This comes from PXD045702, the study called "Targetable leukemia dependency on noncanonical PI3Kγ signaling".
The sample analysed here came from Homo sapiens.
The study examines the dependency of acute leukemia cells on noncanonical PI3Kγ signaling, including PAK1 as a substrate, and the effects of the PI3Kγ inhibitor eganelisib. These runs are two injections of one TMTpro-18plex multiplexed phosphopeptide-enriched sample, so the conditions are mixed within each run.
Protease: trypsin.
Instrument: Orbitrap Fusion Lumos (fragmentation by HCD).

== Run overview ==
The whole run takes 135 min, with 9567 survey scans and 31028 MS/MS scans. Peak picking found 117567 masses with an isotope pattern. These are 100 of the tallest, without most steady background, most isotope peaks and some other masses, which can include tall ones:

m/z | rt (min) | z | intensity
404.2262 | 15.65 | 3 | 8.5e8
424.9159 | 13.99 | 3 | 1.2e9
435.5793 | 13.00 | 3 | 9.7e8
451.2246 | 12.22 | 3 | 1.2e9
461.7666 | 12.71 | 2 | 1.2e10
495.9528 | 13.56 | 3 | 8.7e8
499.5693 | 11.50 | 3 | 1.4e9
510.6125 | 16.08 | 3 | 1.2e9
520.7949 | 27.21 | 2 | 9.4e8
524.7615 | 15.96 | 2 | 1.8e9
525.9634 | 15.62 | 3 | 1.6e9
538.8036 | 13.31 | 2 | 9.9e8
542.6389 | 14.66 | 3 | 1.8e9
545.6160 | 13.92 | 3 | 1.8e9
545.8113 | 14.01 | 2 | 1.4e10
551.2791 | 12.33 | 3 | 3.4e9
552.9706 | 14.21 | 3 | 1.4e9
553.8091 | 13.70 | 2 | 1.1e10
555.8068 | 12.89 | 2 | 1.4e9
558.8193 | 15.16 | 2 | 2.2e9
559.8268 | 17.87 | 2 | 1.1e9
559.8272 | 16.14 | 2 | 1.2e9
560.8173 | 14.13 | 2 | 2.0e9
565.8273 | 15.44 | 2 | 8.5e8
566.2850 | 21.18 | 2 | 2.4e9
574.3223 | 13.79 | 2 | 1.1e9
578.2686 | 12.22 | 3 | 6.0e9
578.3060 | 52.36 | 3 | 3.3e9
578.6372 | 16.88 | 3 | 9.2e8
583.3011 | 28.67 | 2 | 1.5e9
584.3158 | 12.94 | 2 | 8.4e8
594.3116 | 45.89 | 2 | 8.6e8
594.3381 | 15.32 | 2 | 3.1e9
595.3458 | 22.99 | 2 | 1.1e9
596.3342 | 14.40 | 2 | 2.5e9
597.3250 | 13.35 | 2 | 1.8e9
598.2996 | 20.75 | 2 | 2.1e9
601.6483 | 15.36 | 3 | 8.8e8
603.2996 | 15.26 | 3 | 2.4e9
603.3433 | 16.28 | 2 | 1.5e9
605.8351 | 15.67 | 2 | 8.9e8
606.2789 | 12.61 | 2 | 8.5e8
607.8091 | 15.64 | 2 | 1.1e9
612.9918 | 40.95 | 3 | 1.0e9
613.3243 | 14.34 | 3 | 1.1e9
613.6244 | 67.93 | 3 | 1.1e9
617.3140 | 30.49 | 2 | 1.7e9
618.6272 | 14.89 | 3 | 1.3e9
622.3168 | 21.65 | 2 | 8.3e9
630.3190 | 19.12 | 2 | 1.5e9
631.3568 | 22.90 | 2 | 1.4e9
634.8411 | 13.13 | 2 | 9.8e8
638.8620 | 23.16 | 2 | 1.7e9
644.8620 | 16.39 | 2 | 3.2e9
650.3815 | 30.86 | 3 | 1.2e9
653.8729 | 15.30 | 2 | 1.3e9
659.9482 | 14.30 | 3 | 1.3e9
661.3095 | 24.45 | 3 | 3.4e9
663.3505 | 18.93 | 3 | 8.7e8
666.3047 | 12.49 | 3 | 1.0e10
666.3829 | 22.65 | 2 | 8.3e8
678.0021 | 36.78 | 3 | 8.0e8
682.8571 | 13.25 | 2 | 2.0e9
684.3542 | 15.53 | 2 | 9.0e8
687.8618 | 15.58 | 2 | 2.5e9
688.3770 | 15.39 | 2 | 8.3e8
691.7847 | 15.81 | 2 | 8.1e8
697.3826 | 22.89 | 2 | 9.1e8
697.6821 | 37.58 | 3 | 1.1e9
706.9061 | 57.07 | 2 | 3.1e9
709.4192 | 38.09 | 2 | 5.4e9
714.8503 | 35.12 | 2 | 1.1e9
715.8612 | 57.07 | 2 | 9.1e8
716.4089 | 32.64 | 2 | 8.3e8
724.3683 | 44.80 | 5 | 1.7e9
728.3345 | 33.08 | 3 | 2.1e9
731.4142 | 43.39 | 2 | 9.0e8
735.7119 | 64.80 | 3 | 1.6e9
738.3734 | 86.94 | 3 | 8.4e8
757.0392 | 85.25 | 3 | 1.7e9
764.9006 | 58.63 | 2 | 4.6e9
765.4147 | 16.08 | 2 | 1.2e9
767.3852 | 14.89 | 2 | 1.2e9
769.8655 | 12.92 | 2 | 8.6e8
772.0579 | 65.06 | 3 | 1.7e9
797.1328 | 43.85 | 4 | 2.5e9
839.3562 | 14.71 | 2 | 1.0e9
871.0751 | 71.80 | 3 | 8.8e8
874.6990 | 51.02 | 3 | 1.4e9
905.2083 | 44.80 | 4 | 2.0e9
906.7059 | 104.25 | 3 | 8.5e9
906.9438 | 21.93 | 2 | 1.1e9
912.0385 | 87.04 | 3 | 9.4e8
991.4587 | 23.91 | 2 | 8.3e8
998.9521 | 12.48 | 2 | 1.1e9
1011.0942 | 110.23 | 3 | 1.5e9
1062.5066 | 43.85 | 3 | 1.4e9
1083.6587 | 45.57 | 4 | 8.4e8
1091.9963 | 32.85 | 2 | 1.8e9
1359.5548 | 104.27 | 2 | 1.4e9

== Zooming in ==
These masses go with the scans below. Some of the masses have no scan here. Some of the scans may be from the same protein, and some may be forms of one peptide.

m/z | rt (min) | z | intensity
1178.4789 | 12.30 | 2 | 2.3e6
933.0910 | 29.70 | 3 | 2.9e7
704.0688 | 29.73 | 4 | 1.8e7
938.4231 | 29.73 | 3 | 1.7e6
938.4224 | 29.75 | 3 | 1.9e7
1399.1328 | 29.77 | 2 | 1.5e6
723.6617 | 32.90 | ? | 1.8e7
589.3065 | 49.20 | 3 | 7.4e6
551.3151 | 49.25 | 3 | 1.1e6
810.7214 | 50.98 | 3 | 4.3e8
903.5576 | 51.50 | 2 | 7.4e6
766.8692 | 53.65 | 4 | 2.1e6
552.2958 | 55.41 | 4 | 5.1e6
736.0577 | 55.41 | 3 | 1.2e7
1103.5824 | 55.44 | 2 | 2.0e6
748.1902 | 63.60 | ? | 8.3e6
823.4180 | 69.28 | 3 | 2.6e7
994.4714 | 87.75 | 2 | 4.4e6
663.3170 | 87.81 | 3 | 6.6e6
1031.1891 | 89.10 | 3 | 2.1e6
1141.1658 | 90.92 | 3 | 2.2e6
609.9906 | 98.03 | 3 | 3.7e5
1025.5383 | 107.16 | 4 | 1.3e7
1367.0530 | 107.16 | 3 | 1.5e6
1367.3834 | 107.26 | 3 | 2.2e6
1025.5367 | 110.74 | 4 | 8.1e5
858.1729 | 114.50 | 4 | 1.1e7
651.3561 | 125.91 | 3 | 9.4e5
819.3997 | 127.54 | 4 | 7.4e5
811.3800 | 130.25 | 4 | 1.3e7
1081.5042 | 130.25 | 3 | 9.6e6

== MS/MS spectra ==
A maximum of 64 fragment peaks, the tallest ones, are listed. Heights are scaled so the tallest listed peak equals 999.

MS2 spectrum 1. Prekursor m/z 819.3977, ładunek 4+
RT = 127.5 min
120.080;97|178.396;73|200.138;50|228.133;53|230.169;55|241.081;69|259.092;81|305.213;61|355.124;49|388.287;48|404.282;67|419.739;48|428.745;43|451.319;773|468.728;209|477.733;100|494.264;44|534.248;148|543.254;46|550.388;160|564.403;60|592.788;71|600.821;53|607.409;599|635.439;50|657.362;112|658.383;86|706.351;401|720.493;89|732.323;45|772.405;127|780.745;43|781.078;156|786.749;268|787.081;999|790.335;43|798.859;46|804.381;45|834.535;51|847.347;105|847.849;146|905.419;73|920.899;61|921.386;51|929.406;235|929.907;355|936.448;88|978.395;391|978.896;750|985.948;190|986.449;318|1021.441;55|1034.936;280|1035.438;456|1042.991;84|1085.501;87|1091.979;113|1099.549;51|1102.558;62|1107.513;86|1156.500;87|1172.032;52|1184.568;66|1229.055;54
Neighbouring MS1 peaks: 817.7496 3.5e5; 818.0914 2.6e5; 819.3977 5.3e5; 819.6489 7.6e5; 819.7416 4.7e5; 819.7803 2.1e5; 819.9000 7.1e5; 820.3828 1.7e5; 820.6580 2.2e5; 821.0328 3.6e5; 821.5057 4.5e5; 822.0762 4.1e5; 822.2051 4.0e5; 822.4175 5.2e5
Candidates:
#1 [TMTpro]-TS[Phospho]FDDRLEDDDFDLIEENLGVK[TMTpro] at M+1: 0.55
#2 [TMTpro]-T[Phospho]SFDDRLEDDDFDLIEENLGVK[TMTpro] at M+1: 0.30
Interpreted peaks for the leading candidate:
- 120.080: imm(F)
- 305.213: tag ion
- 451.319: y1
- 550.388: y2
- 607.409: y3
- 720.493: y4
- 732.323: b9^2
- 834.535: y5
- 847.347: b11^2
- 847.849: b11^2 iso1
- 929.406: b13-H3PO4^2
- 929.907: b13-H3PO4^2 iso1
- 978.395: b13^2
- 978.896: b13^2 iso1
- 985.948: b14-H3PO4^2
- 986.449: b14-H3PO4^2 iso1
- 1034.936: b14^2
- 1035.438: b14^2 iso1

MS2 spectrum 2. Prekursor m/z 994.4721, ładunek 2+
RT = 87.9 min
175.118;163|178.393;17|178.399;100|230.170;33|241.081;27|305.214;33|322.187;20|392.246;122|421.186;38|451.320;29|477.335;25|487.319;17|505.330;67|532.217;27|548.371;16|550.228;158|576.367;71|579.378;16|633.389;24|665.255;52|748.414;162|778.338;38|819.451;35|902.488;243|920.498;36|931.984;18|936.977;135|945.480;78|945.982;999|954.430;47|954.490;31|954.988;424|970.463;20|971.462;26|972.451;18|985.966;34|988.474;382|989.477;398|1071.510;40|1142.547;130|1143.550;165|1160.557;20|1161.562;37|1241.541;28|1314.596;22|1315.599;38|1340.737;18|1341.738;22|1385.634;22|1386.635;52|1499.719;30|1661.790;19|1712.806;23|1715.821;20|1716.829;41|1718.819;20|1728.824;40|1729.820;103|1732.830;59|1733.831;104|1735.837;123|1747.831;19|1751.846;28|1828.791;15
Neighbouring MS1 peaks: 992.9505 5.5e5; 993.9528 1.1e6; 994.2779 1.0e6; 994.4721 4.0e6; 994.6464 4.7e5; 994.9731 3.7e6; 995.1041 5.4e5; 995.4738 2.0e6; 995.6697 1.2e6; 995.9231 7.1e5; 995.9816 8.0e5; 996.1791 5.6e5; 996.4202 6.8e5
Candidates:
#1 [TMTpro]-SIAGDAT[Phospho]PLLDEMDR: 0.99
Interpreted peaks:
- 175.118: y1
- 305.214: tag ion
- 392.246: b1
- 421.186: y3
- 477.335: a2
- 487.319: b2-H2O
- 505.330: b2
- 532.217: y4-H2O
- 548.371: a3
- 550.228: y4
- 576.367: b3
- 633.389: b4
- 665.255: y5
- 748.414: b5
- 778.338: y6
- 819.451: b6
- 902.488: b7-H3PO4
- 945.480: parent-H3PO4^2
- 970.463: y8-H2O
- 988.474: y8
- 989.477: y8 iso1
- 1071.510: y9-H3PO4
- 1142.547: y10-H3PO4
- 1143.550: y10-H3PO4 iso1
- 1314.596: y12-H3PO4
- 1340.737: b11-H3PO4
- 1341.738: b11-H3PO4 iso1
- 1385.634: y13-H3PO4

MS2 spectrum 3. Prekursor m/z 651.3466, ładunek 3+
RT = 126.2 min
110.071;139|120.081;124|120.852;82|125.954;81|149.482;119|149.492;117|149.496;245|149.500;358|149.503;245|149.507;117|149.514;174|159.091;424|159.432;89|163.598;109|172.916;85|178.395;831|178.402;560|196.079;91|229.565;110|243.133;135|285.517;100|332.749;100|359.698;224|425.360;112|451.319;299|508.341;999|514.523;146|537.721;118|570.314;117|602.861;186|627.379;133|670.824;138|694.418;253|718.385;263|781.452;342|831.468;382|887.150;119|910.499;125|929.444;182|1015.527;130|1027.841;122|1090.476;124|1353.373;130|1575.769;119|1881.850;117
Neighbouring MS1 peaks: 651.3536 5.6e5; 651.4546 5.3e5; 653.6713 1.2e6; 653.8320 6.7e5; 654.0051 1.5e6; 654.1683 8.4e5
Candidates:
#1 [TMTpro]-IAS[Phospho]C[Carbamidomethyl]LLESWGK[TMTpro]: 0.95
Interpreted peaks:
- 159.091: imm(W)
- 451.319: y1
- 508.341: y2
- 694.418: y3
- 718.385: b4-H3PO4
- 781.452: y4
- 831.468: b5-H3PO4
- 910.499: y5
- 929.444: b5

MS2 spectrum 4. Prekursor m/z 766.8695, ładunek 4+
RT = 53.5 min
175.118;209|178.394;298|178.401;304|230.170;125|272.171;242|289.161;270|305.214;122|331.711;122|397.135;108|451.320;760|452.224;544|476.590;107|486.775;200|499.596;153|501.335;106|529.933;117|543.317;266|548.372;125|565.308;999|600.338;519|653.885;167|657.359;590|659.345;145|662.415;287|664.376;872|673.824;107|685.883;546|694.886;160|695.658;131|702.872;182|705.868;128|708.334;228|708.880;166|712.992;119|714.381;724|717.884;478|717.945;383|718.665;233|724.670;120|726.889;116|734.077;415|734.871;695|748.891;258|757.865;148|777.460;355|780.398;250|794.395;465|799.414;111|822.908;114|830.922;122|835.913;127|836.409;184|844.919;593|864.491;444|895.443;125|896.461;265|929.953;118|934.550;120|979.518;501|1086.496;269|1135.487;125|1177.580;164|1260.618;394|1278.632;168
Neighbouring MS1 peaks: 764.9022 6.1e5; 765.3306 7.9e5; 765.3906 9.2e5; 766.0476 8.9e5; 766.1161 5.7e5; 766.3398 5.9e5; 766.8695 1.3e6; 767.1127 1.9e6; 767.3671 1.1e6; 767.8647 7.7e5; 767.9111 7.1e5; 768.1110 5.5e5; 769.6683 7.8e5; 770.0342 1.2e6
Candidates:
#1 [TMTpro]-ERPTPSLNNNC[Carbamidomethyl]TTS[Phospho]EDSLVLYNR: 0.90
Interpreted peaks:
- 175.118: y1
- 289.161: y2
- 305.214: tag ion
- 452.224: y3
- 486.775: b6^2
- 543.317: b7^2
- 565.308: y4
- 600.338: b8^2
- 657.359: b9^2
- 664.376: y5
- 705.868: b10-NH3^2
- 714.381: b10^2
- 777.460: y6
- 794.395: b11^2
- 835.913: b12-H2O^2
- 836.409: b12-NH3^2
- 844.919: b12^2
- 864.491: y7
- 895.443: b13^2
- 929.953: b14-H3PO4^2
- 979.518: y8
- 1135.487: b17-H2O^2
- 1177.580: y10-H3PO4
- 1278.632: y11-H3PO4

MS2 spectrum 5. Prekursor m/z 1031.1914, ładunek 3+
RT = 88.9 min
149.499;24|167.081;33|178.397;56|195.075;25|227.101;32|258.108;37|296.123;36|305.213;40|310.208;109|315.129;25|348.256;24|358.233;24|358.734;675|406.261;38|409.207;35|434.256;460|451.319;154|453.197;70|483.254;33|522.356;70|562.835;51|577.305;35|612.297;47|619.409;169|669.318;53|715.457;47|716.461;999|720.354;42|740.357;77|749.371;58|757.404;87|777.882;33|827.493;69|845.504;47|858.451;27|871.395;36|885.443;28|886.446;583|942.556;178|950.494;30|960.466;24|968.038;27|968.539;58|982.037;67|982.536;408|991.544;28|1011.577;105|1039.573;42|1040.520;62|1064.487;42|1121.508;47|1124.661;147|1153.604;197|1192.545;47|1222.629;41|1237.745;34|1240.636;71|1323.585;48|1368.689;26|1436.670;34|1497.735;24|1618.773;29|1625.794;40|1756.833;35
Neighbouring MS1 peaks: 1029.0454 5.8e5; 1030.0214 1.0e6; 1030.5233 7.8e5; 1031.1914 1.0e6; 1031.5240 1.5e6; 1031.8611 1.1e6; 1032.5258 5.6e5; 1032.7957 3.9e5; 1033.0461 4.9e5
Candidates:
#1 [TMTpro]-EPPEEPGLSQEGAMLLS[Phospho]PEPPAK[TMTpro]: 0.99
Interpreted peaks:
- 227.101: internal PE
- 258.108: internal QE
- 305.213: tag ion
- 310.208: y3^2
- 315.129: internal QEG
- 358.734: y4^2
- 406.261: a1
- 434.256: b1
- 451.319: y1
- 453.197: internal PPEE
- 483.254: internal PGLSQ
- 522.356: y2
- 562.835: y8-H3PO4^2
- 612.297: internal PGLSQE
- 619.409: y3
- 716.461: y4
- 757.404: b4
- 827.493: y5-H2O
- 845.504: y5
- 858.451: a5
- 886.446: b5
- 942.556: y6
- 1011.577: y7-H3PO4
- 1040.520: b7
- 1124.661: y8-H3PO4
- 1153.604: b8
- 1222.629: y8
- 1237.745: y9-H3PO4
- 1240.636: b9
- 1368.689: b10
- 1497.735: b11
- 1625.794: b13
- 1756.833: b14

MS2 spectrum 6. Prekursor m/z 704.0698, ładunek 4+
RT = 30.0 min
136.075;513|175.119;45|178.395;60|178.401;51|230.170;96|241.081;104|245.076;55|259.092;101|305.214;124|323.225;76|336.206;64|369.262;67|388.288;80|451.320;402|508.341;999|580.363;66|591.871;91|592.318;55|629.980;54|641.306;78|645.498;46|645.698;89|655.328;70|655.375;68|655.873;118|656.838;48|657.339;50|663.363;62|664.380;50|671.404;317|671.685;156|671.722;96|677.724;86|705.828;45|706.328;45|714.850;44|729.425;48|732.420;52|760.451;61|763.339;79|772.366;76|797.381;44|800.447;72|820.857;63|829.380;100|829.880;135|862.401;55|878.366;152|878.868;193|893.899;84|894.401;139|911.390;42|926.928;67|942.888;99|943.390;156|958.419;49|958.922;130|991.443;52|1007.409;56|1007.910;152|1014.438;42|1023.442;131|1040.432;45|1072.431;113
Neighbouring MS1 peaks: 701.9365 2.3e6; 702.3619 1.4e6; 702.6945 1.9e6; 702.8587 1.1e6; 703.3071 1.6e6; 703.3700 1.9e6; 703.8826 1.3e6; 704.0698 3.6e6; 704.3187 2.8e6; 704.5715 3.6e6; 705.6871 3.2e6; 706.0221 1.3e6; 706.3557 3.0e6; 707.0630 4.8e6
Candidates:
#1 [TMTpro]-K[TMTpro]M[Oxidation]S[Phospho]DDEDDDEEEYGK[TMTpro]: 0.99
Interpreted peaks:
- 136.075: imm(Y)
- 241.081: internal EE-H2O
- 245.076: internal DE
- 259.092: internal EE
- 305.214: tag ion
- 336.206: y3^2
- 369.262: b1^2
- 451.320: y1
- 508.341: y2
- 592.318: b5-H3PO4^2
- 641.306: b5^2
- 656.838: b6-H3PO4^2
- 657.339: b6-H3PO4^2 iso1
- 671.404: y3
- 705.828: b6^2
- 706.328: b6^2 iso1
- 763.339: b7^2
- 800.447: y4
- 820.857: b8^2
- 829.380: b9-H3PO4^2
- 829.880: b9-H3PO4^2 iso1
- 878.366: b9^2
- 878.868: b9^2 iso1
- 893.899: b10-H3PO4^2
- 894.401: b10-H3PO4^2 iso1
- 942.888: b10^2
- 943.390: b10^2 iso1
- 958.419: b11-H3PO4^2
- 1007.409: b11^2

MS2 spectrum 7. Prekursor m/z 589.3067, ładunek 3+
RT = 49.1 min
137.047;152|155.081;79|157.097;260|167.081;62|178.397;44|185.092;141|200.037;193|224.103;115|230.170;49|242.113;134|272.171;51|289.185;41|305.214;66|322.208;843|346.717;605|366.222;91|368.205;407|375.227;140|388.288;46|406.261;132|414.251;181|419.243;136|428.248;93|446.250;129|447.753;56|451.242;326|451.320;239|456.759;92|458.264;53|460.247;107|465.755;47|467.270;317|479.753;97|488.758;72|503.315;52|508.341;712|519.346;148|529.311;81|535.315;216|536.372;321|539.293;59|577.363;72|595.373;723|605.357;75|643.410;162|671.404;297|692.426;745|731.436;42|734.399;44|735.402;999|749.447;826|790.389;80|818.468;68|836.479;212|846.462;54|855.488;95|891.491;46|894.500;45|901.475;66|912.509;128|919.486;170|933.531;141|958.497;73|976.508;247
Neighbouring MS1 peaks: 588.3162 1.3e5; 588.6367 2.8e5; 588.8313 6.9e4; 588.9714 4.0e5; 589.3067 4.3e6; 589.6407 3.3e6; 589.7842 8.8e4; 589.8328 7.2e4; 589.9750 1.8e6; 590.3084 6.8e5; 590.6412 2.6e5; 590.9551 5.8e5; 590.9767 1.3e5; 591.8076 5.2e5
Candidates:
#1 [TMTpro]-TLS[Phospho]M[Oxidation]PSGPSGK[TMTpro]: 0.99
Interpreted peaks:
- 155.081: internal GP
- 157.097: internal PS-CO
- 167.081: internal PS-H2O
- 185.092: internal PS
- 224.103: internal PSG-H2O
- 242.113: internal PSG
- 289.185: y3-H2O^2
- 305.214: tag ion
- 346.717: y4^2
- 366.222: y5-H2O^2
- 375.227: y5^2
- 406.261: b1
- 451.320: y1
- 458.264: y7-H2O^2
- 467.270: y7^2
- 508.341: y2
- 519.346: b2
- 577.363: y3-H2O
- 595.373: y3
- 692.426: y4
- 731.436: y5-H2O
- 735.402: b4-H3PO4
- 749.447: y5
- 818.468: y6-H2O
- 836.479: y6
- 919.486: b6-H3PO4
- 933.531: y7
- 976.508: b7-H3PO4

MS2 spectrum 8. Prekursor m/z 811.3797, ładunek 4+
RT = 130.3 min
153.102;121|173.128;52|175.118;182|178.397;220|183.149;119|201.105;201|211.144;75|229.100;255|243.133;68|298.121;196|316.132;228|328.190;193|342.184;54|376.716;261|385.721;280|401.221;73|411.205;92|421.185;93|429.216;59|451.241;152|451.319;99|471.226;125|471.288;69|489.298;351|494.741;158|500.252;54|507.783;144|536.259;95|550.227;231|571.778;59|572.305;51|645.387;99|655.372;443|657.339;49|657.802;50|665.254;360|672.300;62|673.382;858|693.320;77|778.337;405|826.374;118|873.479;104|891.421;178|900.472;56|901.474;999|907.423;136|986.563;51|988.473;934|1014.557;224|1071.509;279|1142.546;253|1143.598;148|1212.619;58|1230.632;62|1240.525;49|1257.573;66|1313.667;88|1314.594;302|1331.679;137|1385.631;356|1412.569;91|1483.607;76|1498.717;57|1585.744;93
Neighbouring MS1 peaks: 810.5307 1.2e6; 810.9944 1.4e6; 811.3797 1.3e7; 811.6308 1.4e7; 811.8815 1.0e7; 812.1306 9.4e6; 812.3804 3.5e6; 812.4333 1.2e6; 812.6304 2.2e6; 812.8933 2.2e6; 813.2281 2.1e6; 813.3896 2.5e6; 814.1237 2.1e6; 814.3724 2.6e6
Relative to scan 2, the neutral mass is about 1254.56 Da heavier. The peaks in common include that scan's y1, y3, y4, y5, y6 and y8.
Candidates:
#1 [TMTpro]-PSPSPMIESTPMSIAGDAT[Phospho]PLLDEMDR: 0.99
Interpreted peaks:
- 175.118: y1
- 183.149: internal PL-CO
- 201.105: internal PM-CO
- 211.144: internal PL
- 229.100: internal PM
- 243.133: internal IE
- 298.121: internal SPM-H2O
- 316.132: internal SPM
- 342.184: internal PMI
- 421.185: y3
- 429.216: internal SPMI
- 471.226: internal PMIE
- 471.288: b2-H2O
- 489.298: b2
- 494.741: y8^2
- 500.252: internal PMSIA
- 536.259: y9-H3PO4^2
- 550.227: y4
- 571.778: y10-H3PO4^2
- 645.387: a4
- 655.372: b4-H2O
- 657.802: y12-H3PO4^2
- 665.254: y5
- 673.382: b4
- 693.320: y13-H3PO4^2
- 778.337: y6
- 873.479: a6
- 891.421: y7
- 901.474: b6
- 907.423: y17-H3PO4^2
- 986.563: a7
- 988.473: y8
- 1014.557: b7
- 1071.509: y9-H3PO4
- 1142.546: y10-H3PO4
- 1143.598: b8
- 1212.619: b9-H2O
- 1230.632: b9
- 1240.525: y10
- 1257.573: y11-H3PO4
- 1313.667: b10-H2O
- 1314.594: y12-H3PO4
- 1331.679: b10
- 1385.631: y13-H3PO4
- 1412.569: y12
- 1483.607: y13
- 1498.717: y14-H3PO4
- 1585.744: y15-H3PO4

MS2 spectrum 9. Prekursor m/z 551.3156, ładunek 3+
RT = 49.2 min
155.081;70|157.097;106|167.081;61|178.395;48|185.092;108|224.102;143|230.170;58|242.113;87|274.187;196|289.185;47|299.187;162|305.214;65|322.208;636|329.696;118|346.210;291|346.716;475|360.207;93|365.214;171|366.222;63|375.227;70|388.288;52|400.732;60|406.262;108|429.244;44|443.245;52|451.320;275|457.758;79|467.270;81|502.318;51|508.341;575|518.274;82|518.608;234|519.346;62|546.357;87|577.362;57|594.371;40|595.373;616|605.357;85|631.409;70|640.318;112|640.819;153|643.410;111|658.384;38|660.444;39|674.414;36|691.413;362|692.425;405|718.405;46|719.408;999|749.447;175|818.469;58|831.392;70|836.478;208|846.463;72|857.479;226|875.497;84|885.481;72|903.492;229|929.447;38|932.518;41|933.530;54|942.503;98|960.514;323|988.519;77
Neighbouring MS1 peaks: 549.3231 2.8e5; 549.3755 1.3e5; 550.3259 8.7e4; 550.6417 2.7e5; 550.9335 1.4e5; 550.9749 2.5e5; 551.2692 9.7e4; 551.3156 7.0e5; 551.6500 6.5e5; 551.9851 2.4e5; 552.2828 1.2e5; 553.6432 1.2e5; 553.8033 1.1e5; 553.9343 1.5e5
Relative to scan 7, the neutral mass is about 113.97 Da lighter. The peaks in common include that scan's y3, y4, y4^2, y5, y5^2, y6, y7 and y7^2.
Candidates:
#1 [TMTpro]-TLS[Dehydrated]MPSGPSGK[TMTpro]: 0.85
Interpreted peaks:
- 155.081: internal GP
- 157.097: internal PS-CO
- 167.081: internal PS-H2O
- 185.092: internal PS
- 224.102: internal PSG-H2O
- 242.113: internal PSG
- 289.185: y3-H2O^2
- 305.214: tag ion
- 346.716: y4^2
- 366.222: y5-H2O^2
- 375.227: y5^2
- 406.262: b1
- 451.320: y1
- 467.270: y7^2
- 508.341: y2
- 519.346: b2
- 577.362: y3-H2O
- 595.373: y3
- 674.414: y4-H2O
- 691.413: a4
- 692.425: y4
- 719.408: b4
- 749.447: y5
- 818.469: y6-H2O
- 836.478: y6
- 875.497: a6
- 885.481: b6-H2O
- 903.492: b6
- 932.518: a7
- 933.530: y7
- 942.503: b7-H2O
- 960.514: b7

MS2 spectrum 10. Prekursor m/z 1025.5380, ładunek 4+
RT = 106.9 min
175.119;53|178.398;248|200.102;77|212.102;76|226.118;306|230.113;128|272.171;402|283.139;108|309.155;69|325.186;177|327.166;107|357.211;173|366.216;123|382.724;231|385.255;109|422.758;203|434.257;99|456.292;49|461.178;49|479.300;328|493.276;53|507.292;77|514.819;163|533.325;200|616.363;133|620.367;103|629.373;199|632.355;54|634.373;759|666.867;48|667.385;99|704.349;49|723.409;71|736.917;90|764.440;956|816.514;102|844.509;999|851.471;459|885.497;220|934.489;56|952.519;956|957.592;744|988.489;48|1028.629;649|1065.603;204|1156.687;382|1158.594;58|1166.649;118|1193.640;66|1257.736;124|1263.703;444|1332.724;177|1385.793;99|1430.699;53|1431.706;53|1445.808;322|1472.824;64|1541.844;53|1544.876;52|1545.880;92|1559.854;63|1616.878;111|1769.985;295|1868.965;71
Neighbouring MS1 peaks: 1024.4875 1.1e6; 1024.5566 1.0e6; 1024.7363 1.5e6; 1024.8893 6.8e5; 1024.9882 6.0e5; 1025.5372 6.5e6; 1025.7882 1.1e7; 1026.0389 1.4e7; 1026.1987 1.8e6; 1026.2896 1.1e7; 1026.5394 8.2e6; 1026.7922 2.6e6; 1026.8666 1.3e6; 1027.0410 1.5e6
Candidates:
#1 [TMTpro]-EVTPILAQTQSSGPQTSTTPQVLS[Phospho]PTITSPPNALPR: 0.99
Interpreted peaks:
- 175.119: y1
- 200.102: internal AQ
- 212.102: internal PN
- 226.118: internal PQ
- 230.113: internal QT
- 272.171: y2
- 283.139: internal GPQ
- 309.155: internal PPN
- 325.186: internal PQV
- 327.166: internal PQT
- 382.724: y7^2
- 385.255: y3
- 434.257: b1
- 456.292: y4
- 493.276: internal PPNAL
- 533.325: b2
- 616.363: b3-H2O
- 632.355: y12^2
- 634.373: b3
- 666.867: y13-H3PO4^2
- 667.385: y6
- 723.409: y14-H3PO4^2
- 764.440: y7
- 816.514: a5
- 844.509: b5
- 851.471: y8
- 885.497: y17-H3PO4^2
- 934.489: y17^2
- 952.519: y9
- 957.592: b6
- 1028.629: b7
- 1065.603: y10
- 1156.687: b8
- 1166.649: y11
- 1257.736: b9
- 1263.703: y12
- 1332.724: y13-H3PO4
- 1385.793: b10
- 1430.699: y13
- 1431.706: y13 iso1
- 1445.808: y14-H3PO4
- 1472.824: b11
- 1541.844: b12-H2O
- 1544.876: y15-H3PO4
- 1545.880: y15-H3PO4 iso1
- 1559.854: b12
- 1616.878: b13
- 1769.985: y17-H3PO4

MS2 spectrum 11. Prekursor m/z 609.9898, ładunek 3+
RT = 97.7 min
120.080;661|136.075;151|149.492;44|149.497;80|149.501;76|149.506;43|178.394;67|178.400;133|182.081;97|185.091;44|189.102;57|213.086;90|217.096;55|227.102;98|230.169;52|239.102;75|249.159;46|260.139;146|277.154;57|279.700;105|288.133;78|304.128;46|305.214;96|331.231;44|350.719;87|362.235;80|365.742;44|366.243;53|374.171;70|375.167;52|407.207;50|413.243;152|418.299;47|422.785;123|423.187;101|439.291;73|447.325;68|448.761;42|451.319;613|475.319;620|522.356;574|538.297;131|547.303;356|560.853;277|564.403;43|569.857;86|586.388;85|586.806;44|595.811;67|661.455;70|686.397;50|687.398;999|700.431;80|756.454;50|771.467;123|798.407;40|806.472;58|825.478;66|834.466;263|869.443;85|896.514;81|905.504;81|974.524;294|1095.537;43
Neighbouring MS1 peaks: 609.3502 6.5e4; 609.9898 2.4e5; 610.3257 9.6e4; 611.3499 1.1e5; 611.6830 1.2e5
Candidates:
#1 [TMTpro]-GLPDFAS[Phospho]FSAK[TMTpro]: 0.95
#2 [TMTpro]-GLPDFASFS[Phospho]AK[TMTpro]: 0.05
Interpreted peaks for the leading candidate:
- 120.080: imm(F)
- 185.091: internal PD-CO
- 213.086: internal PD
- 305.214: tag ion
- 362.235: b1
- 413.243: y5-H3PO4^2
- 447.325: a2
- 448.761: y6-H3PO4^2
- 451.319: y1
- 475.319: b2
- 522.356: y2
- 687.398: b4
- 756.454: y4
- 806.472: a5
- 825.478: y5-H3PO4
- 834.466: b5
- 896.514: y6-H3PO4
- 905.504: b6
- 974.524: b7-H3PO4

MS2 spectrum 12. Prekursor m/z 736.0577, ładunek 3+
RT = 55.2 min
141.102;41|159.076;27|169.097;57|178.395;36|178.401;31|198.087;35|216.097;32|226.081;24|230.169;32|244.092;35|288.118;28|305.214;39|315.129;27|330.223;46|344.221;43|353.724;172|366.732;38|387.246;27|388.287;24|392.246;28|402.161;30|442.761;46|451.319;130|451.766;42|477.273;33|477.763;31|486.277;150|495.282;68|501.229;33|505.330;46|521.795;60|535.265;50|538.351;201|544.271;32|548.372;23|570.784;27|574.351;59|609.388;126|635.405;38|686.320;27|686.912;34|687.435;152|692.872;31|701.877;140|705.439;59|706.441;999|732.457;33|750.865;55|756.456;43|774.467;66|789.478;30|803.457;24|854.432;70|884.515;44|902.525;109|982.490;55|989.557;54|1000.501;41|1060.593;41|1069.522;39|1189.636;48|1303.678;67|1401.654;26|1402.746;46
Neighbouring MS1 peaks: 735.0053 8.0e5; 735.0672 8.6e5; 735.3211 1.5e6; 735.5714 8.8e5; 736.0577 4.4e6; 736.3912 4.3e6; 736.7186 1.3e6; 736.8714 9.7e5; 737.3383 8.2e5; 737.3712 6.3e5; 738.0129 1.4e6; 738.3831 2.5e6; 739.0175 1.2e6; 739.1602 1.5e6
Candidates:
#1 [TMTpro]-SIS[Phospho]LSQSAENVPASK[TMTpro]: 0.98
Interpreted peaks:
- 141.102: internal PA-CO
- 159.076: internal SA
- 169.097: internal PA
- 198.087: internal SQ-H2O
- 216.097: internal SQ
- 226.081: internal EN-H2O
- 244.092: internal EN
- 288.118: internal SAE
- 305.214: tag ion
- 315.129: internal AEN
- 353.724: y4^2
- 392.246: b1
- 402.161: internal SAEN
- 451.319: y1
- 451.766: y6-NH3^2
- 505.330: b2
- 538.351: y2
- 574.351: b3-H3PO4
- 609.388: y3
- 687.435: b4-H3PO4
- 706.441: y4
- 774.467: b5-H3PO4
- 854.432: b5-H2O
- 902.525: b6-H3PO4
- 982.490: b6-H2O
- 989.557: b7-H3PO4
- 1000.501: b6
- 1060.593: b8-H3PO4
- 1069.522: b7-H2O
- 1189.636: b9-H3PO4
- 1303.678: b10-H3PO4
- 1401.654: b10
- 1402.746: b11-H3PO4

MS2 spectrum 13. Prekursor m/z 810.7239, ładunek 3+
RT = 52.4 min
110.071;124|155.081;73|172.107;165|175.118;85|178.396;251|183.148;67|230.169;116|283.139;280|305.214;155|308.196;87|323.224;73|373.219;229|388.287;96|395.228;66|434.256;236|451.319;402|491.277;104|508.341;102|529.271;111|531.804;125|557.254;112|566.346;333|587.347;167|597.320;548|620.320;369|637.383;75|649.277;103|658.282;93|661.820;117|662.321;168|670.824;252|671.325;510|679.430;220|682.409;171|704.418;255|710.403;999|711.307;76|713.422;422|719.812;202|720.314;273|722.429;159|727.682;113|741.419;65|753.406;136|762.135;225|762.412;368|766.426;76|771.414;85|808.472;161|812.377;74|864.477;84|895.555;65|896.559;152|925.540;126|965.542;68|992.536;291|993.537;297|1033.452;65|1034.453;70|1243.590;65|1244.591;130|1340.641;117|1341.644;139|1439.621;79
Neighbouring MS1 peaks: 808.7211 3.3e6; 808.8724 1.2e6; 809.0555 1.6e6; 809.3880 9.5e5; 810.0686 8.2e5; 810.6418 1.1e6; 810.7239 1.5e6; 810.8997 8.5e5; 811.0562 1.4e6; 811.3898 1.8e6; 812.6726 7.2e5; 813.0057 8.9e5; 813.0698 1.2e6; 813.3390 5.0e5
Candidates:
#1 [TMTpro]-EYIPGQPPLSQSSDSS[Phospho]PTR: 0.30
#2 [TMTpro]-EYIPGQPPLSQSS[Phospho]DSSPTR: 0.30
#3 [TMTpro]-EYIPGQPPLSQS[Phospho]SDSSPTR: 0.25
#4 [TMTpro]-EYIPGQPPLSQSSDS[Phospho]SPTR: 0.10
Interpreted peaks for the leading candidate:
- 175.118: y1
- 283.139: internal PGQ
- 305.214: tag ion
- 308.196: internal PPL
- 373.219: y3
- 395.228: internal PPLS
- 434.256: b1
- 529.271: y5-H3PO4
- 597.320: b2
- 670.824: y13-H3PO4^2
- 682.409: a3
- 710.403: b3
- 711.307: y13-NH3^2
- 719.812: y13^2
- 720.314: y13^2 iso1
- 864.477: b5
- 992.536: b6
- 993.537: b6 iso1
- 1033.452: y10-H3PO4
- 1034.453: y10-H3PO4 iso1
- 1243.590: y12-H3PO4
- 1340.641: y13-H3PO4
- 1341.644: y13-H3PO4 iso1

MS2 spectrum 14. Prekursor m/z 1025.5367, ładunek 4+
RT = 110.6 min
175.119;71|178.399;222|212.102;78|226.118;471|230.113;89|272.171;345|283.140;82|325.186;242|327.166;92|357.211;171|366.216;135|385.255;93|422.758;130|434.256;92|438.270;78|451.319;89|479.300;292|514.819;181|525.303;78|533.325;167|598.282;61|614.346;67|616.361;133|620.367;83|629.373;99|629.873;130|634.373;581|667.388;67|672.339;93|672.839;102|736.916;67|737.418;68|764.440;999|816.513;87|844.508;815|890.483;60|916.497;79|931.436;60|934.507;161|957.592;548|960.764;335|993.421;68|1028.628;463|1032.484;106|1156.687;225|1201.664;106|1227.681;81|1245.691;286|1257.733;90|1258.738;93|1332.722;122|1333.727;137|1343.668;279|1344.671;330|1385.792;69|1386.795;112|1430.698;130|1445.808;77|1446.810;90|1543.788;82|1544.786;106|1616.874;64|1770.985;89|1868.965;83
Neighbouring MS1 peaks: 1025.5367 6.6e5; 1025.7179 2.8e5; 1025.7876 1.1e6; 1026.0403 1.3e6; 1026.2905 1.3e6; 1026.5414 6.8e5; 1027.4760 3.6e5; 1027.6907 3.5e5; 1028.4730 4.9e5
The same precursor as scan 10, but 4 min later. A modification may sit on another residue here, which would move the fragments between the two sites. Shared peaks include that scan's b10, b13, y1, y2, y3, y6, y7 and y13.
Candidates:
#1 [TMTpro]-EVTPILAQTQSSGPQTSTTPQVLSPTITS[Phospho]PPNALPR: 0.95
Interpreted peaks:
- 175.119: y1
- 212.102: internal PN
- 226.118: internal PQ
- 230.113: internal QT
- 272.171: y2
- 283.140: internal GPQ
- 325.186: internal PQV
- 327.166: internal PQT
- 385.255: y3
- 434.256: b1
- 438.270: internal PQVL
- 525.303: internal PQVLS
- 533.325: b2
- 616.361: b3-H2O
- 634.373: b3
- 667.388: y6
- 672.339: y12^2
- 672.839: y12^2 iso1
- 764.440: y7
- 816.513: a5
- 844.508: b5
- 931.436: y8
- 934.507: y9-H3PO4
- 957.592: b6
- 1028.628: b7
- 1032.484: y9
- 1156.687: b8
- 1245.691: y12-H3PO4
- 1257.733: b9
- 1258.738: b9 iso1
- 1332.722: y13-H3PO4
- 1333.727: y13-H3PO4 iso1
- 1343.668: y12
- 1344.671: y12 iso1
- 1385.792: b10
- 1386.795: b10 iso1
- 1430.698: y13
- 1445.808: y14-H3PO4
- 1446.810: y14-H3PO4 iso1
- 1543.788: y14
- 1544.786: y14 iso1
- 1616.874: b13

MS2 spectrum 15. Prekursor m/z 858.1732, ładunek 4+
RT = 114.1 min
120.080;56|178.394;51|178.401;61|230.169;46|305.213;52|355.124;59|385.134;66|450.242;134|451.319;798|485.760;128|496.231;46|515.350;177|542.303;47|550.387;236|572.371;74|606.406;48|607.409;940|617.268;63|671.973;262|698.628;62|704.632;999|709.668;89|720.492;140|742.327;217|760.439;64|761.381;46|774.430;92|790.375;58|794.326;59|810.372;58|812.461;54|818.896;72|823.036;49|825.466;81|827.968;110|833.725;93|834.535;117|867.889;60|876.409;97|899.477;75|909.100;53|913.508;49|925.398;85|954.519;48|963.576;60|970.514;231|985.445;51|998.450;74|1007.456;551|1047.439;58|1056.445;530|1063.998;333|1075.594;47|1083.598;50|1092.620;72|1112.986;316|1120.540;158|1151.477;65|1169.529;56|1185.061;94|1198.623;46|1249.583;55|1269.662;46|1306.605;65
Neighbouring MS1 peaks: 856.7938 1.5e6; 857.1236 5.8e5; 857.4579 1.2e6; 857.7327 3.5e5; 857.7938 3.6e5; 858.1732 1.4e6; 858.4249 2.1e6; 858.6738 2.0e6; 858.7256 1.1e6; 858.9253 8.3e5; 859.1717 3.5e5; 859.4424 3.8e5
Candidates:
#1 [TMTpro]-RTS[Phospho]FDDRLEDDDFDLIEENLGVK[TMTpro]: 0.70
#2 [TMTpro]-RT[Phospho]SFDDRLEDDDFDLIEENLGVK[TMTpro]: 0.30
Interpreted peaks for the leading candidate:
- 120.080: imm(F)
- 305.213: tag ion
- 451.319: y1
- 496.231: b5^2
- 550.387: y2
- 607.409: y3
- 617.268: b12^3
- 704.632: b14^3
- 720.492: y4
- 742.327: b15^3
- 761.381: b10-H3PO4^2
- 810.372: b10^2
- 818.896: b11-H3PO4^2
- 823.036: b17^3
- 834.535: y5
- 867.889: b11^2
- 876.409: b12-H3PO4^2
- 925.398: b12^2
- 963.576: y6
- 1007.456: b14-H3PO4^2
- 1047.439: b14-H2O^2
- 1056.445: b14^2
- 1063.998: b15-H3PO4^2
- 1075.594: y7-NH3
- 1092.620: y7
- 1112.986: b15^2
- 1120.540: b16-H3PO4^2
- 1169.529: b16^2
- 1185.061: b17-H3PO4^2
- 1249.583: b18-H3PO4^2
- 1306.605: b19-H3PO4^2

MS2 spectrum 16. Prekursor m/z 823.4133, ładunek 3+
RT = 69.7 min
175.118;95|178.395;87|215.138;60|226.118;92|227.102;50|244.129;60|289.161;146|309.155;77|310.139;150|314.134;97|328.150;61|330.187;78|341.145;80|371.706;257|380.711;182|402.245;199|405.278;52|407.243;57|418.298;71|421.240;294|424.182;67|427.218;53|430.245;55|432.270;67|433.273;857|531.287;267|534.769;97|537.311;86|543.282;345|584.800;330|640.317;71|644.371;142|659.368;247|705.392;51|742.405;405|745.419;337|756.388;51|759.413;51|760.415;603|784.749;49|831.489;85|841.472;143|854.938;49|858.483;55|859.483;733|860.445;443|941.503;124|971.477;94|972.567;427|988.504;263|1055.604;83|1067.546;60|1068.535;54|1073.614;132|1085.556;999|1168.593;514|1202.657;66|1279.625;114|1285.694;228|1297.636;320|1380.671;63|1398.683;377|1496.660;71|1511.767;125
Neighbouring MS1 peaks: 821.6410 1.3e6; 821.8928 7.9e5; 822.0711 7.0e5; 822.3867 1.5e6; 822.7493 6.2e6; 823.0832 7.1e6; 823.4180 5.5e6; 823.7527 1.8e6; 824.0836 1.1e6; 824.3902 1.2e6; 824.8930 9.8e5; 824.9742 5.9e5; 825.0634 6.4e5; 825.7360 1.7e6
Candidates:
#1 [TMTpro]-QPETVLTET[Phospho]PQDTIELNR: 0.99
Interpreted peaks:
- 175.118: y1
- 215.138: internal LT
- 226.118: internal PQ
- 227.102: internal PE
- 289.161: y2
- 310.139: internal PET-H2O
- 328.150: internal PET
- 341.145: internal PQD
- 402.245: y3
- 405.278: a1
- 427.218: internal PETV
- 433.273: b1
- 531.287: y4
- 534.769: y9-NH3^2
- 543.282: y9^2
- 584.800: y10-H3PO4^2
- 644.371: y5
- 659.368: b3
- 742.405: b4-H2O
- 745.419: y6
- 756.388: y13-H3PO4^2
- 760.415: b4
- 831.489: a5
- 841.472: b5-H2O
- 859.483: b5
- 860.445: y7
- 971.477: y8-NH3
- 972.567: b6
- 988.504: y8
- 1055.604: b7-H2O
- 1067.546: y9-H2O
- 1068.535: y9-NH3
- 1073.614: b7
- 1085.556: y9
- 1168.593: y10-H3PO4
- 1202.657: b8
- 1285.694: b9-H3PO4
- 1297.636: y11-H3PO4
- 1398.683: y12-H3PO4
- 1496.660: y12
- 1511.767: y13-H3PO4

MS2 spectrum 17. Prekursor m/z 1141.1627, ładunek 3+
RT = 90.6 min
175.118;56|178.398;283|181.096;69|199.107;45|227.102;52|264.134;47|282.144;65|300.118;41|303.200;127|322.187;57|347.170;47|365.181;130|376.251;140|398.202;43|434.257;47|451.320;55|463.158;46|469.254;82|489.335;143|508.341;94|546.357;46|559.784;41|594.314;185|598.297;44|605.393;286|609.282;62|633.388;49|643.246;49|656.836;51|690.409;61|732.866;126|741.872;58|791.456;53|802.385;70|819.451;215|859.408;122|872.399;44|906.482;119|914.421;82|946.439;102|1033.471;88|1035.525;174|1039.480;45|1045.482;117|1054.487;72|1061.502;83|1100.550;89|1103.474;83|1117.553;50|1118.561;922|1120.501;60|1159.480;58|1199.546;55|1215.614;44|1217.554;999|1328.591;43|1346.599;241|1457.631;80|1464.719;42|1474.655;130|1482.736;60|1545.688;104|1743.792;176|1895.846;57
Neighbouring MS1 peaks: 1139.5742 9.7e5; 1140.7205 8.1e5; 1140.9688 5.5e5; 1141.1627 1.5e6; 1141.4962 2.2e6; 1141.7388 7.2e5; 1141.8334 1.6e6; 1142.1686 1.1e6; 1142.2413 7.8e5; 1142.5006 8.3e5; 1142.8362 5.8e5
Candidates:
#1 [TMTpro]-AIGSGESET[Phospho]PPST[Phospho]PTAQEPSSSGGFEFFR: 0.70
#2 [TMTpro]-AIGSGESET[Phospho]PPS[Phospho]TPTAQEPSSSGGFEFFR: 0.25
Interpreted peaks for the leading candidate:
- 175.118: y1
- 181.096: internal PT-H2O
- 199.107: internal PT
- 227.102: internal EP
- 264.134: internal PPS-H2O
- 282.144: internal PPS
- 322.187: y2
- 376.251: b1
- 398.202: internal PTAQ
- 463.158: internal T[Phospho]PPS
- 469.254: y3
- 489.335: b2
- 546.357: b3
- 598.297: y4
- 605.393: a4
- 609.282: y11^2
- 633.388: b4
- 690.409: b5
- 791.456: a6
- 802.385: y6
- 819.451: b6
- 859.408: y7
- 872.399: y16^2
- 906.482: b7
- 946.439: y8
- 1033.471: y9
- 1035.525: b8
- 1054.487: y20-H3PO4^2
- 1103.474: y20^2
- 1118.561: b9-H3PO4
- 1120.501: y10
- 1199.546: y11-H2O
- 1215.614: b10-H3PO4
- 1217.554: y11
- 1328.591: y12-H2O
- 1346.599: y12
- 1457.631: y13-NH3
- 1474.655: y13
- 1545.688: y14
- 1743.792: y16

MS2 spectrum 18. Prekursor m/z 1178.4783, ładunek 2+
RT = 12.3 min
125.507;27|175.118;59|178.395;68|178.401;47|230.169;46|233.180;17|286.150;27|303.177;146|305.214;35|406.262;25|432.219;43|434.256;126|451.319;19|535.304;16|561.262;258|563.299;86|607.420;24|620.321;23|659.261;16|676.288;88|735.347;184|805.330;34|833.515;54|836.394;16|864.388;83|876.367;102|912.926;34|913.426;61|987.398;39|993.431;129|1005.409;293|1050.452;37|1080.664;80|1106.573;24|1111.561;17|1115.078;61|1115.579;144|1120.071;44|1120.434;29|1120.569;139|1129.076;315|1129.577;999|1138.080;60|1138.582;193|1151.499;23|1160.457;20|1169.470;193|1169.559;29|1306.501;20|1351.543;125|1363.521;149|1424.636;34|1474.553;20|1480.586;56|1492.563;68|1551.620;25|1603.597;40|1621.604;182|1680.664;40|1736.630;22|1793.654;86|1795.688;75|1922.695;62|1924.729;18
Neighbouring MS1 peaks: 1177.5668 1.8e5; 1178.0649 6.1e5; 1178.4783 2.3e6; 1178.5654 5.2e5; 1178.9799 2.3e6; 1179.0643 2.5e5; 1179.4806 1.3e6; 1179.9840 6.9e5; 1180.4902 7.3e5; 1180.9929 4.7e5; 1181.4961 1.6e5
Candidates:
#1 [TMTpro]-EEGDEEGEGDEAEDEEQR: 0.99
Interpreted peaks:
- 175.118: y1
- 286.150: y2-NH3
- 303.177: y2
- 305.214: tag ion
- 406.262: a1
- 432.219: y3
- 434.256: b1
- 535.304: a2
- 561.262: y4
- 563.299: b2
- 620.321: b3
- 659.261: y5-NH3
- 676.288: y5
- 735.347: b4
- 805.330: y6
- 836.394: a5
- 864.388: b5
- 876.367: y7
- 987.398: y8-H2O
- 993.431: b6
- 1005.409: y8
- 1050.452: b7
- 1120.434: y9
- 1169.470: parent-H2O^2
- 1306.501: y11
- 1351.543: b10
- 1363.521: y12
- 1474.553: y13-H2O
- 1480.586: b11
- 1492.563: y13
- 1551.620: b12
- 1603.597: y14-H2O
- 1621.604: y14
- 1680.664: b13
- 1736.630: y15
- 1793.654: y16
- 1795.688: b14
- 1922.695: y17
- 1924.729: b15

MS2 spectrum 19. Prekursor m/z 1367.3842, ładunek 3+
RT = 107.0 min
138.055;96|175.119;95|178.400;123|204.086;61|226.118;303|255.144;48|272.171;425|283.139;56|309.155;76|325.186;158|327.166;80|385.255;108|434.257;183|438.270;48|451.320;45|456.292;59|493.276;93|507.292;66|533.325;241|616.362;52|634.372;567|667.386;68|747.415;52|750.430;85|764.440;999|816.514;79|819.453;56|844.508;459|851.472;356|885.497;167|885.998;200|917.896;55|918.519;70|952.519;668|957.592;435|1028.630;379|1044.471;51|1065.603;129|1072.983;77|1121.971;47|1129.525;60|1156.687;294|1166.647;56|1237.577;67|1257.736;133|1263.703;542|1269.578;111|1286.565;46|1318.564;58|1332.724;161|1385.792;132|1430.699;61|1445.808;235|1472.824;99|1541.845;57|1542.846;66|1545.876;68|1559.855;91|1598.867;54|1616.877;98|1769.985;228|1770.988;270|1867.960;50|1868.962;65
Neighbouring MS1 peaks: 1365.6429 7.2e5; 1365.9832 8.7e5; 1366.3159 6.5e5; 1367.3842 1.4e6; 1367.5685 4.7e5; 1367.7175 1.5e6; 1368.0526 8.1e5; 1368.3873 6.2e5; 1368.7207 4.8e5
Candidates:
#1 [TMTpro]-EVTPILAQTQSSGPQTSTTPQVLS[Phospho]PTITSPPNALPR at M+1: 0.98
Interpreted peaks:
- 175.119: y1
- 226.118: internal PQ
- 255.144: y2-NH3
- 272.171: y2
- 283.139: internal GPQ
- 309.155: internal PPN
- 325.186: internal PQV
- 327.166: internal PQT
- 385.255: y3
- 434.257: b1
- 438.270: internal PQVL
- 456.292: y4
- 493.276: internal PPNAL
- 533.325: b2
- 616.362: b3-H2O
- 634.372: b3
- 667.386: y6
- 747.415: y7-NH3
- 764.440: y7
- 816.514: a5
- 844.508: b5
- 851.472: y8
- 885.497: y17-H3PO4^2
- 885.998: y17-H3PO4^2 iso1
- 952.519: y9
- 957.592: b6
- 1028.630: b7
- 1065.603: y10
- 1156.687: b8
- 1166.647: y11
- 1257.736: b9
- 1263.703: y12
- 1332.724: y13-H3PO4
- 1385.792: b10
- 1430.699: y13
- 1445.808: y14-H3PO4
- 1472.824: b11
- 1541.845: b12-H2O
- 1542.846: b12-H2O iso1
- 1559.855: b12
- 1598.867: b13-H2O
- 1616.877: b13
- 1769.985: y17-H3PO4
- 1770.988: y17-H3PO4 iso1
- 1867.960: y17
- 1868.962: y17 iso1

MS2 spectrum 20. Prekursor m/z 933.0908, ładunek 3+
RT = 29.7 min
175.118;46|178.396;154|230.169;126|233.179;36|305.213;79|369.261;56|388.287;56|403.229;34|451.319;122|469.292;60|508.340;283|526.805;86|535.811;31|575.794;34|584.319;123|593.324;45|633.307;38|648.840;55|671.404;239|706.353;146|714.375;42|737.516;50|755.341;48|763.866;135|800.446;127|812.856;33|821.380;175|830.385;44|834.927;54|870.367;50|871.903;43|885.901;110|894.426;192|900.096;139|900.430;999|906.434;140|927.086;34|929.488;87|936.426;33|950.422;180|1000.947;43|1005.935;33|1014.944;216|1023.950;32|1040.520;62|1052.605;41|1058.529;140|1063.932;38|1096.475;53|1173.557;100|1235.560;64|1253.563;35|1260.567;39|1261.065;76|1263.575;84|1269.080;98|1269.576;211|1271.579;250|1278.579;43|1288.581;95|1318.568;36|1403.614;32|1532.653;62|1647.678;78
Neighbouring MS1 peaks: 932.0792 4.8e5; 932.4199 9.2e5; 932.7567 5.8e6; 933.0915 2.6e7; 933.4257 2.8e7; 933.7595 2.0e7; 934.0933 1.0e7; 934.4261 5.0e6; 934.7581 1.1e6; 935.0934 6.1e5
Against scan 6, this peptide measures about 16.00 Da lighter. Recurring here: scan 6's b1^2, y1, y2, y3 and y4. Shifted by that mass, divided by the ion's charge: scan 6's b5^2 to 633.307, b7^2 to 755.341, b8^2 to 812.856, b9^2 to 870.367.
Candidates:
#1 [TMTpro]-K[TMTpro]MS[Phospho]DDEDDDEEEYGK[TMTpro]: 0.99
Interpreted peaks:
- 305.213: tag ion
- 369.261: b1^2
- 451.319: y1
- 469.292: b3-H3PO4^2
- 508.340: y2
- 526.805: b4-H3PO4^2
- 575.794: b4^2
- 584.319: b5-H3PO4^2
- 633.307: b5^2
- 648.840: b6-H3PO4^2
- 671.404: y3
- 706.353: b7-H3PO4^2
- 737.516: b1
- 755.341: b7^2
- 763.866: b8-H3PO4^2
- 800.446: y4
- 812.856: b8^2
- 821.380: b9-H3PO4^2
- 870.367: b9^2
- 885.901: b10-H3PO4^2
- 900.430: parent-H3PO4^3
- 927.086: parent-H2O^3
- 929.488: y5
- 950.422: b11-H3PO4^2
- 1014.944: b12-H3PO4^2
- 1040.520: y6-H2O
- 1052.605: b4-H3PO4
- 1058.529: y6
- 1063.932: b12^2
- 1096.475: b13-H3PO4^2
- 1173.557: y7
- 1288.581: y8
- 1403.614: y9
- 1532.653: y10
- 1647.678: y11

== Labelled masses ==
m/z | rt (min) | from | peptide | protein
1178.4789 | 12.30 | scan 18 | [TMTpro]-EEGDEEGEGDEAEDEEQR | SUPT6H
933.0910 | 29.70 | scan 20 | [TMTpro]-K[TMTpro]MS[Phospho]DDEDDDEEEYGK[TMTpro] | SUPT6H
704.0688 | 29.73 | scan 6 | [TMTpro]-K[TMTpro]M[Oxidation]S[Phospho]DDEDDDEEEYGK[TMTpro] | SUPT6H
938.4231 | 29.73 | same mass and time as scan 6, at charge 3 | [TMTpro]-K[TMTpro]M[Oxidation]S[Phospho]DDEDDDEEEYGK[TMTpro] | SUPT6H
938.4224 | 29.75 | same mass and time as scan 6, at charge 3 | [TMTpro]-K[TMTpro]M[Oxidation]S[Phospho]DDEDDDEEEYGK[TMTpro] | SUPT6H
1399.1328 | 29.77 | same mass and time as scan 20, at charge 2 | [TMTpro]-K[TMTpro]MS[Phospho]DDEDDDEEEYGK[TMTpro] | SUPT6H
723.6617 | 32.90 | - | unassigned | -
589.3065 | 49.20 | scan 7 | [TMTpro]-TLS[Phospho]M[Oxidation]PSGPSGK[TMTpro] | RIC1
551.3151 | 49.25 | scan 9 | [TMTpro]-TLS[Dehydrated]MPSGPSGK[TMTpro] | RIC1
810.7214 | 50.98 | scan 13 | [TMTpro]-EYIPGQPPLSQSSDSS[Phospho]PTR (site uncertain) | EPRS1
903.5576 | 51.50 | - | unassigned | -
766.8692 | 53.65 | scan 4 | [TMTpro]-ERPTPSLNNNC[Carbamidomethyl]TTS[Phospho]EDSLVLYNR | EPRS1
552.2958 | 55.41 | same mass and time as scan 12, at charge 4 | [TMTpro]-SIS[Phospho]LSQSAENVPASK[TMTpro] | RIC1
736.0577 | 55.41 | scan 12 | [TMTpro]-SIS[Phospho]LSQSAENVPASK[TMTpro] | RIC1
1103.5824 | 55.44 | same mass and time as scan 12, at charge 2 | [TMTpro]-SIS[Phospho]LSQSAENVPASK[TMTpro] | RIC1
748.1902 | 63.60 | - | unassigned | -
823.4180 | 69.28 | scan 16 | [TMTpro]-QPETVLTET[Phospho]PQDTIELNR | CDC27
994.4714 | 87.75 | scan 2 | [TMTpro]-SIAGDAT[Phospho]PLLDEMDR | SUPT6H
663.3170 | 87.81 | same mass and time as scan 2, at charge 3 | [TMTpro]-SIAGDAT[Phospho]PLLDEMDR | SUPT6H
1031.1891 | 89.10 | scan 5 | [TMTpro]-EPPEEPGLSQEGAMLLS[Phospho]PEPPAK[TMTpro] | SETD1B
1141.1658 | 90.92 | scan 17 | [TMTpro]-AIGSGESET[Phospho]PPST[Phospho]PTAQEPSSSGGFEFFR (site uncertain) | RIC1
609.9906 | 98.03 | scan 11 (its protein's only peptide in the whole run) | [TMTpro]-GLPDFAS[Phospho]FSAK[TMTpro] (site uncertain) | DECR2 (rests on one peptide)
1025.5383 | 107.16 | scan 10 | [TMTpro]-EVTPILAQTQSSGPQTSTTPQVLS[Phospho]PTITSPPNALPR | CDC27
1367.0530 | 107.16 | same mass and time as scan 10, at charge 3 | [TMTpro]-EVTPILAQTQSSGPQTSTTPQVLS[Phospho]PTITSPPNALPR | CDC27
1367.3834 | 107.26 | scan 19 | [TMTpro]-EVTPILAQTQSSGPQTSTTPQVLS[Phospho]PTITSPPNALPR at M+1 | CDC27
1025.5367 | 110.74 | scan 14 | [TMTpro]-EVTPILAQTQSSGPQTSTTPQVLSPTITS[Phospho]PPNALPR | CDC27
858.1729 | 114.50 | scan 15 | [TMTpro]-RTS[Phospho]FDDRLEDDDFDLIEENLGVK[TMTpro] (site uncertain) | SUPT6H
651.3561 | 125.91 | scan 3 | [TMTpro]-IAS[Phospho]C[Carbamidomethyl]LLESWGK[TMTpro] | SETD1B
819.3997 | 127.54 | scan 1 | [TMTpro]-TS[Phospho]FDDRLEDDDFDLIEENLGVK[TMTpro] at M+1 (site uncertain) | SUPT6H
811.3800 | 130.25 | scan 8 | [TMTpro]-PSPSPMIESTPMSIAGDAT[Phospho]PLLDEMDR | SUPT6H
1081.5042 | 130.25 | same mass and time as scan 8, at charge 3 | [TMTpro]-PSPSPMIESTPMSIAGDAT[Phospho]PLLDEMDR | SUPT6H

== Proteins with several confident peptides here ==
- Scans 1, 2, 6, 8, 15, 18 and 20: 6 peptides of Transcription elongation factor SPT6 (SUPT6H, Q7KZ85). These scans cover residues 89-111, 123-137, 494-511 and 1700-1726 of its 1726 residues.
- Scans 3 and 5: 2 peptides of Histone-lysine N-methyltransferase SETD1B (SETD1B, Q9UPS6). These scans cover residues 928-938 and 1267-1289 of its 1966 residues.
- Scans 4 and 13: 2 peptides of Bifunctional glutamate/proline--tRNA ligase (EPRS1, P07814). These scans cover residues 734-756 and 871-889 of its 1512 residues.
- Scans 7, 9, 12 and 17: 3 peptides of Guanine nucleotide exchange factor subunit RIC1 (RIC1, Q4ADV7). These scans cover residues 984-1012, 1015-1029 and 1035-1045 of its 1423 residues.
- Scans 10, 14, 16 and 19: 2 peptides of Cell division cycle protein 27 homolog (CDC27, P30260). These scans cover residues 197-214 and 341-376 of its 824 residues.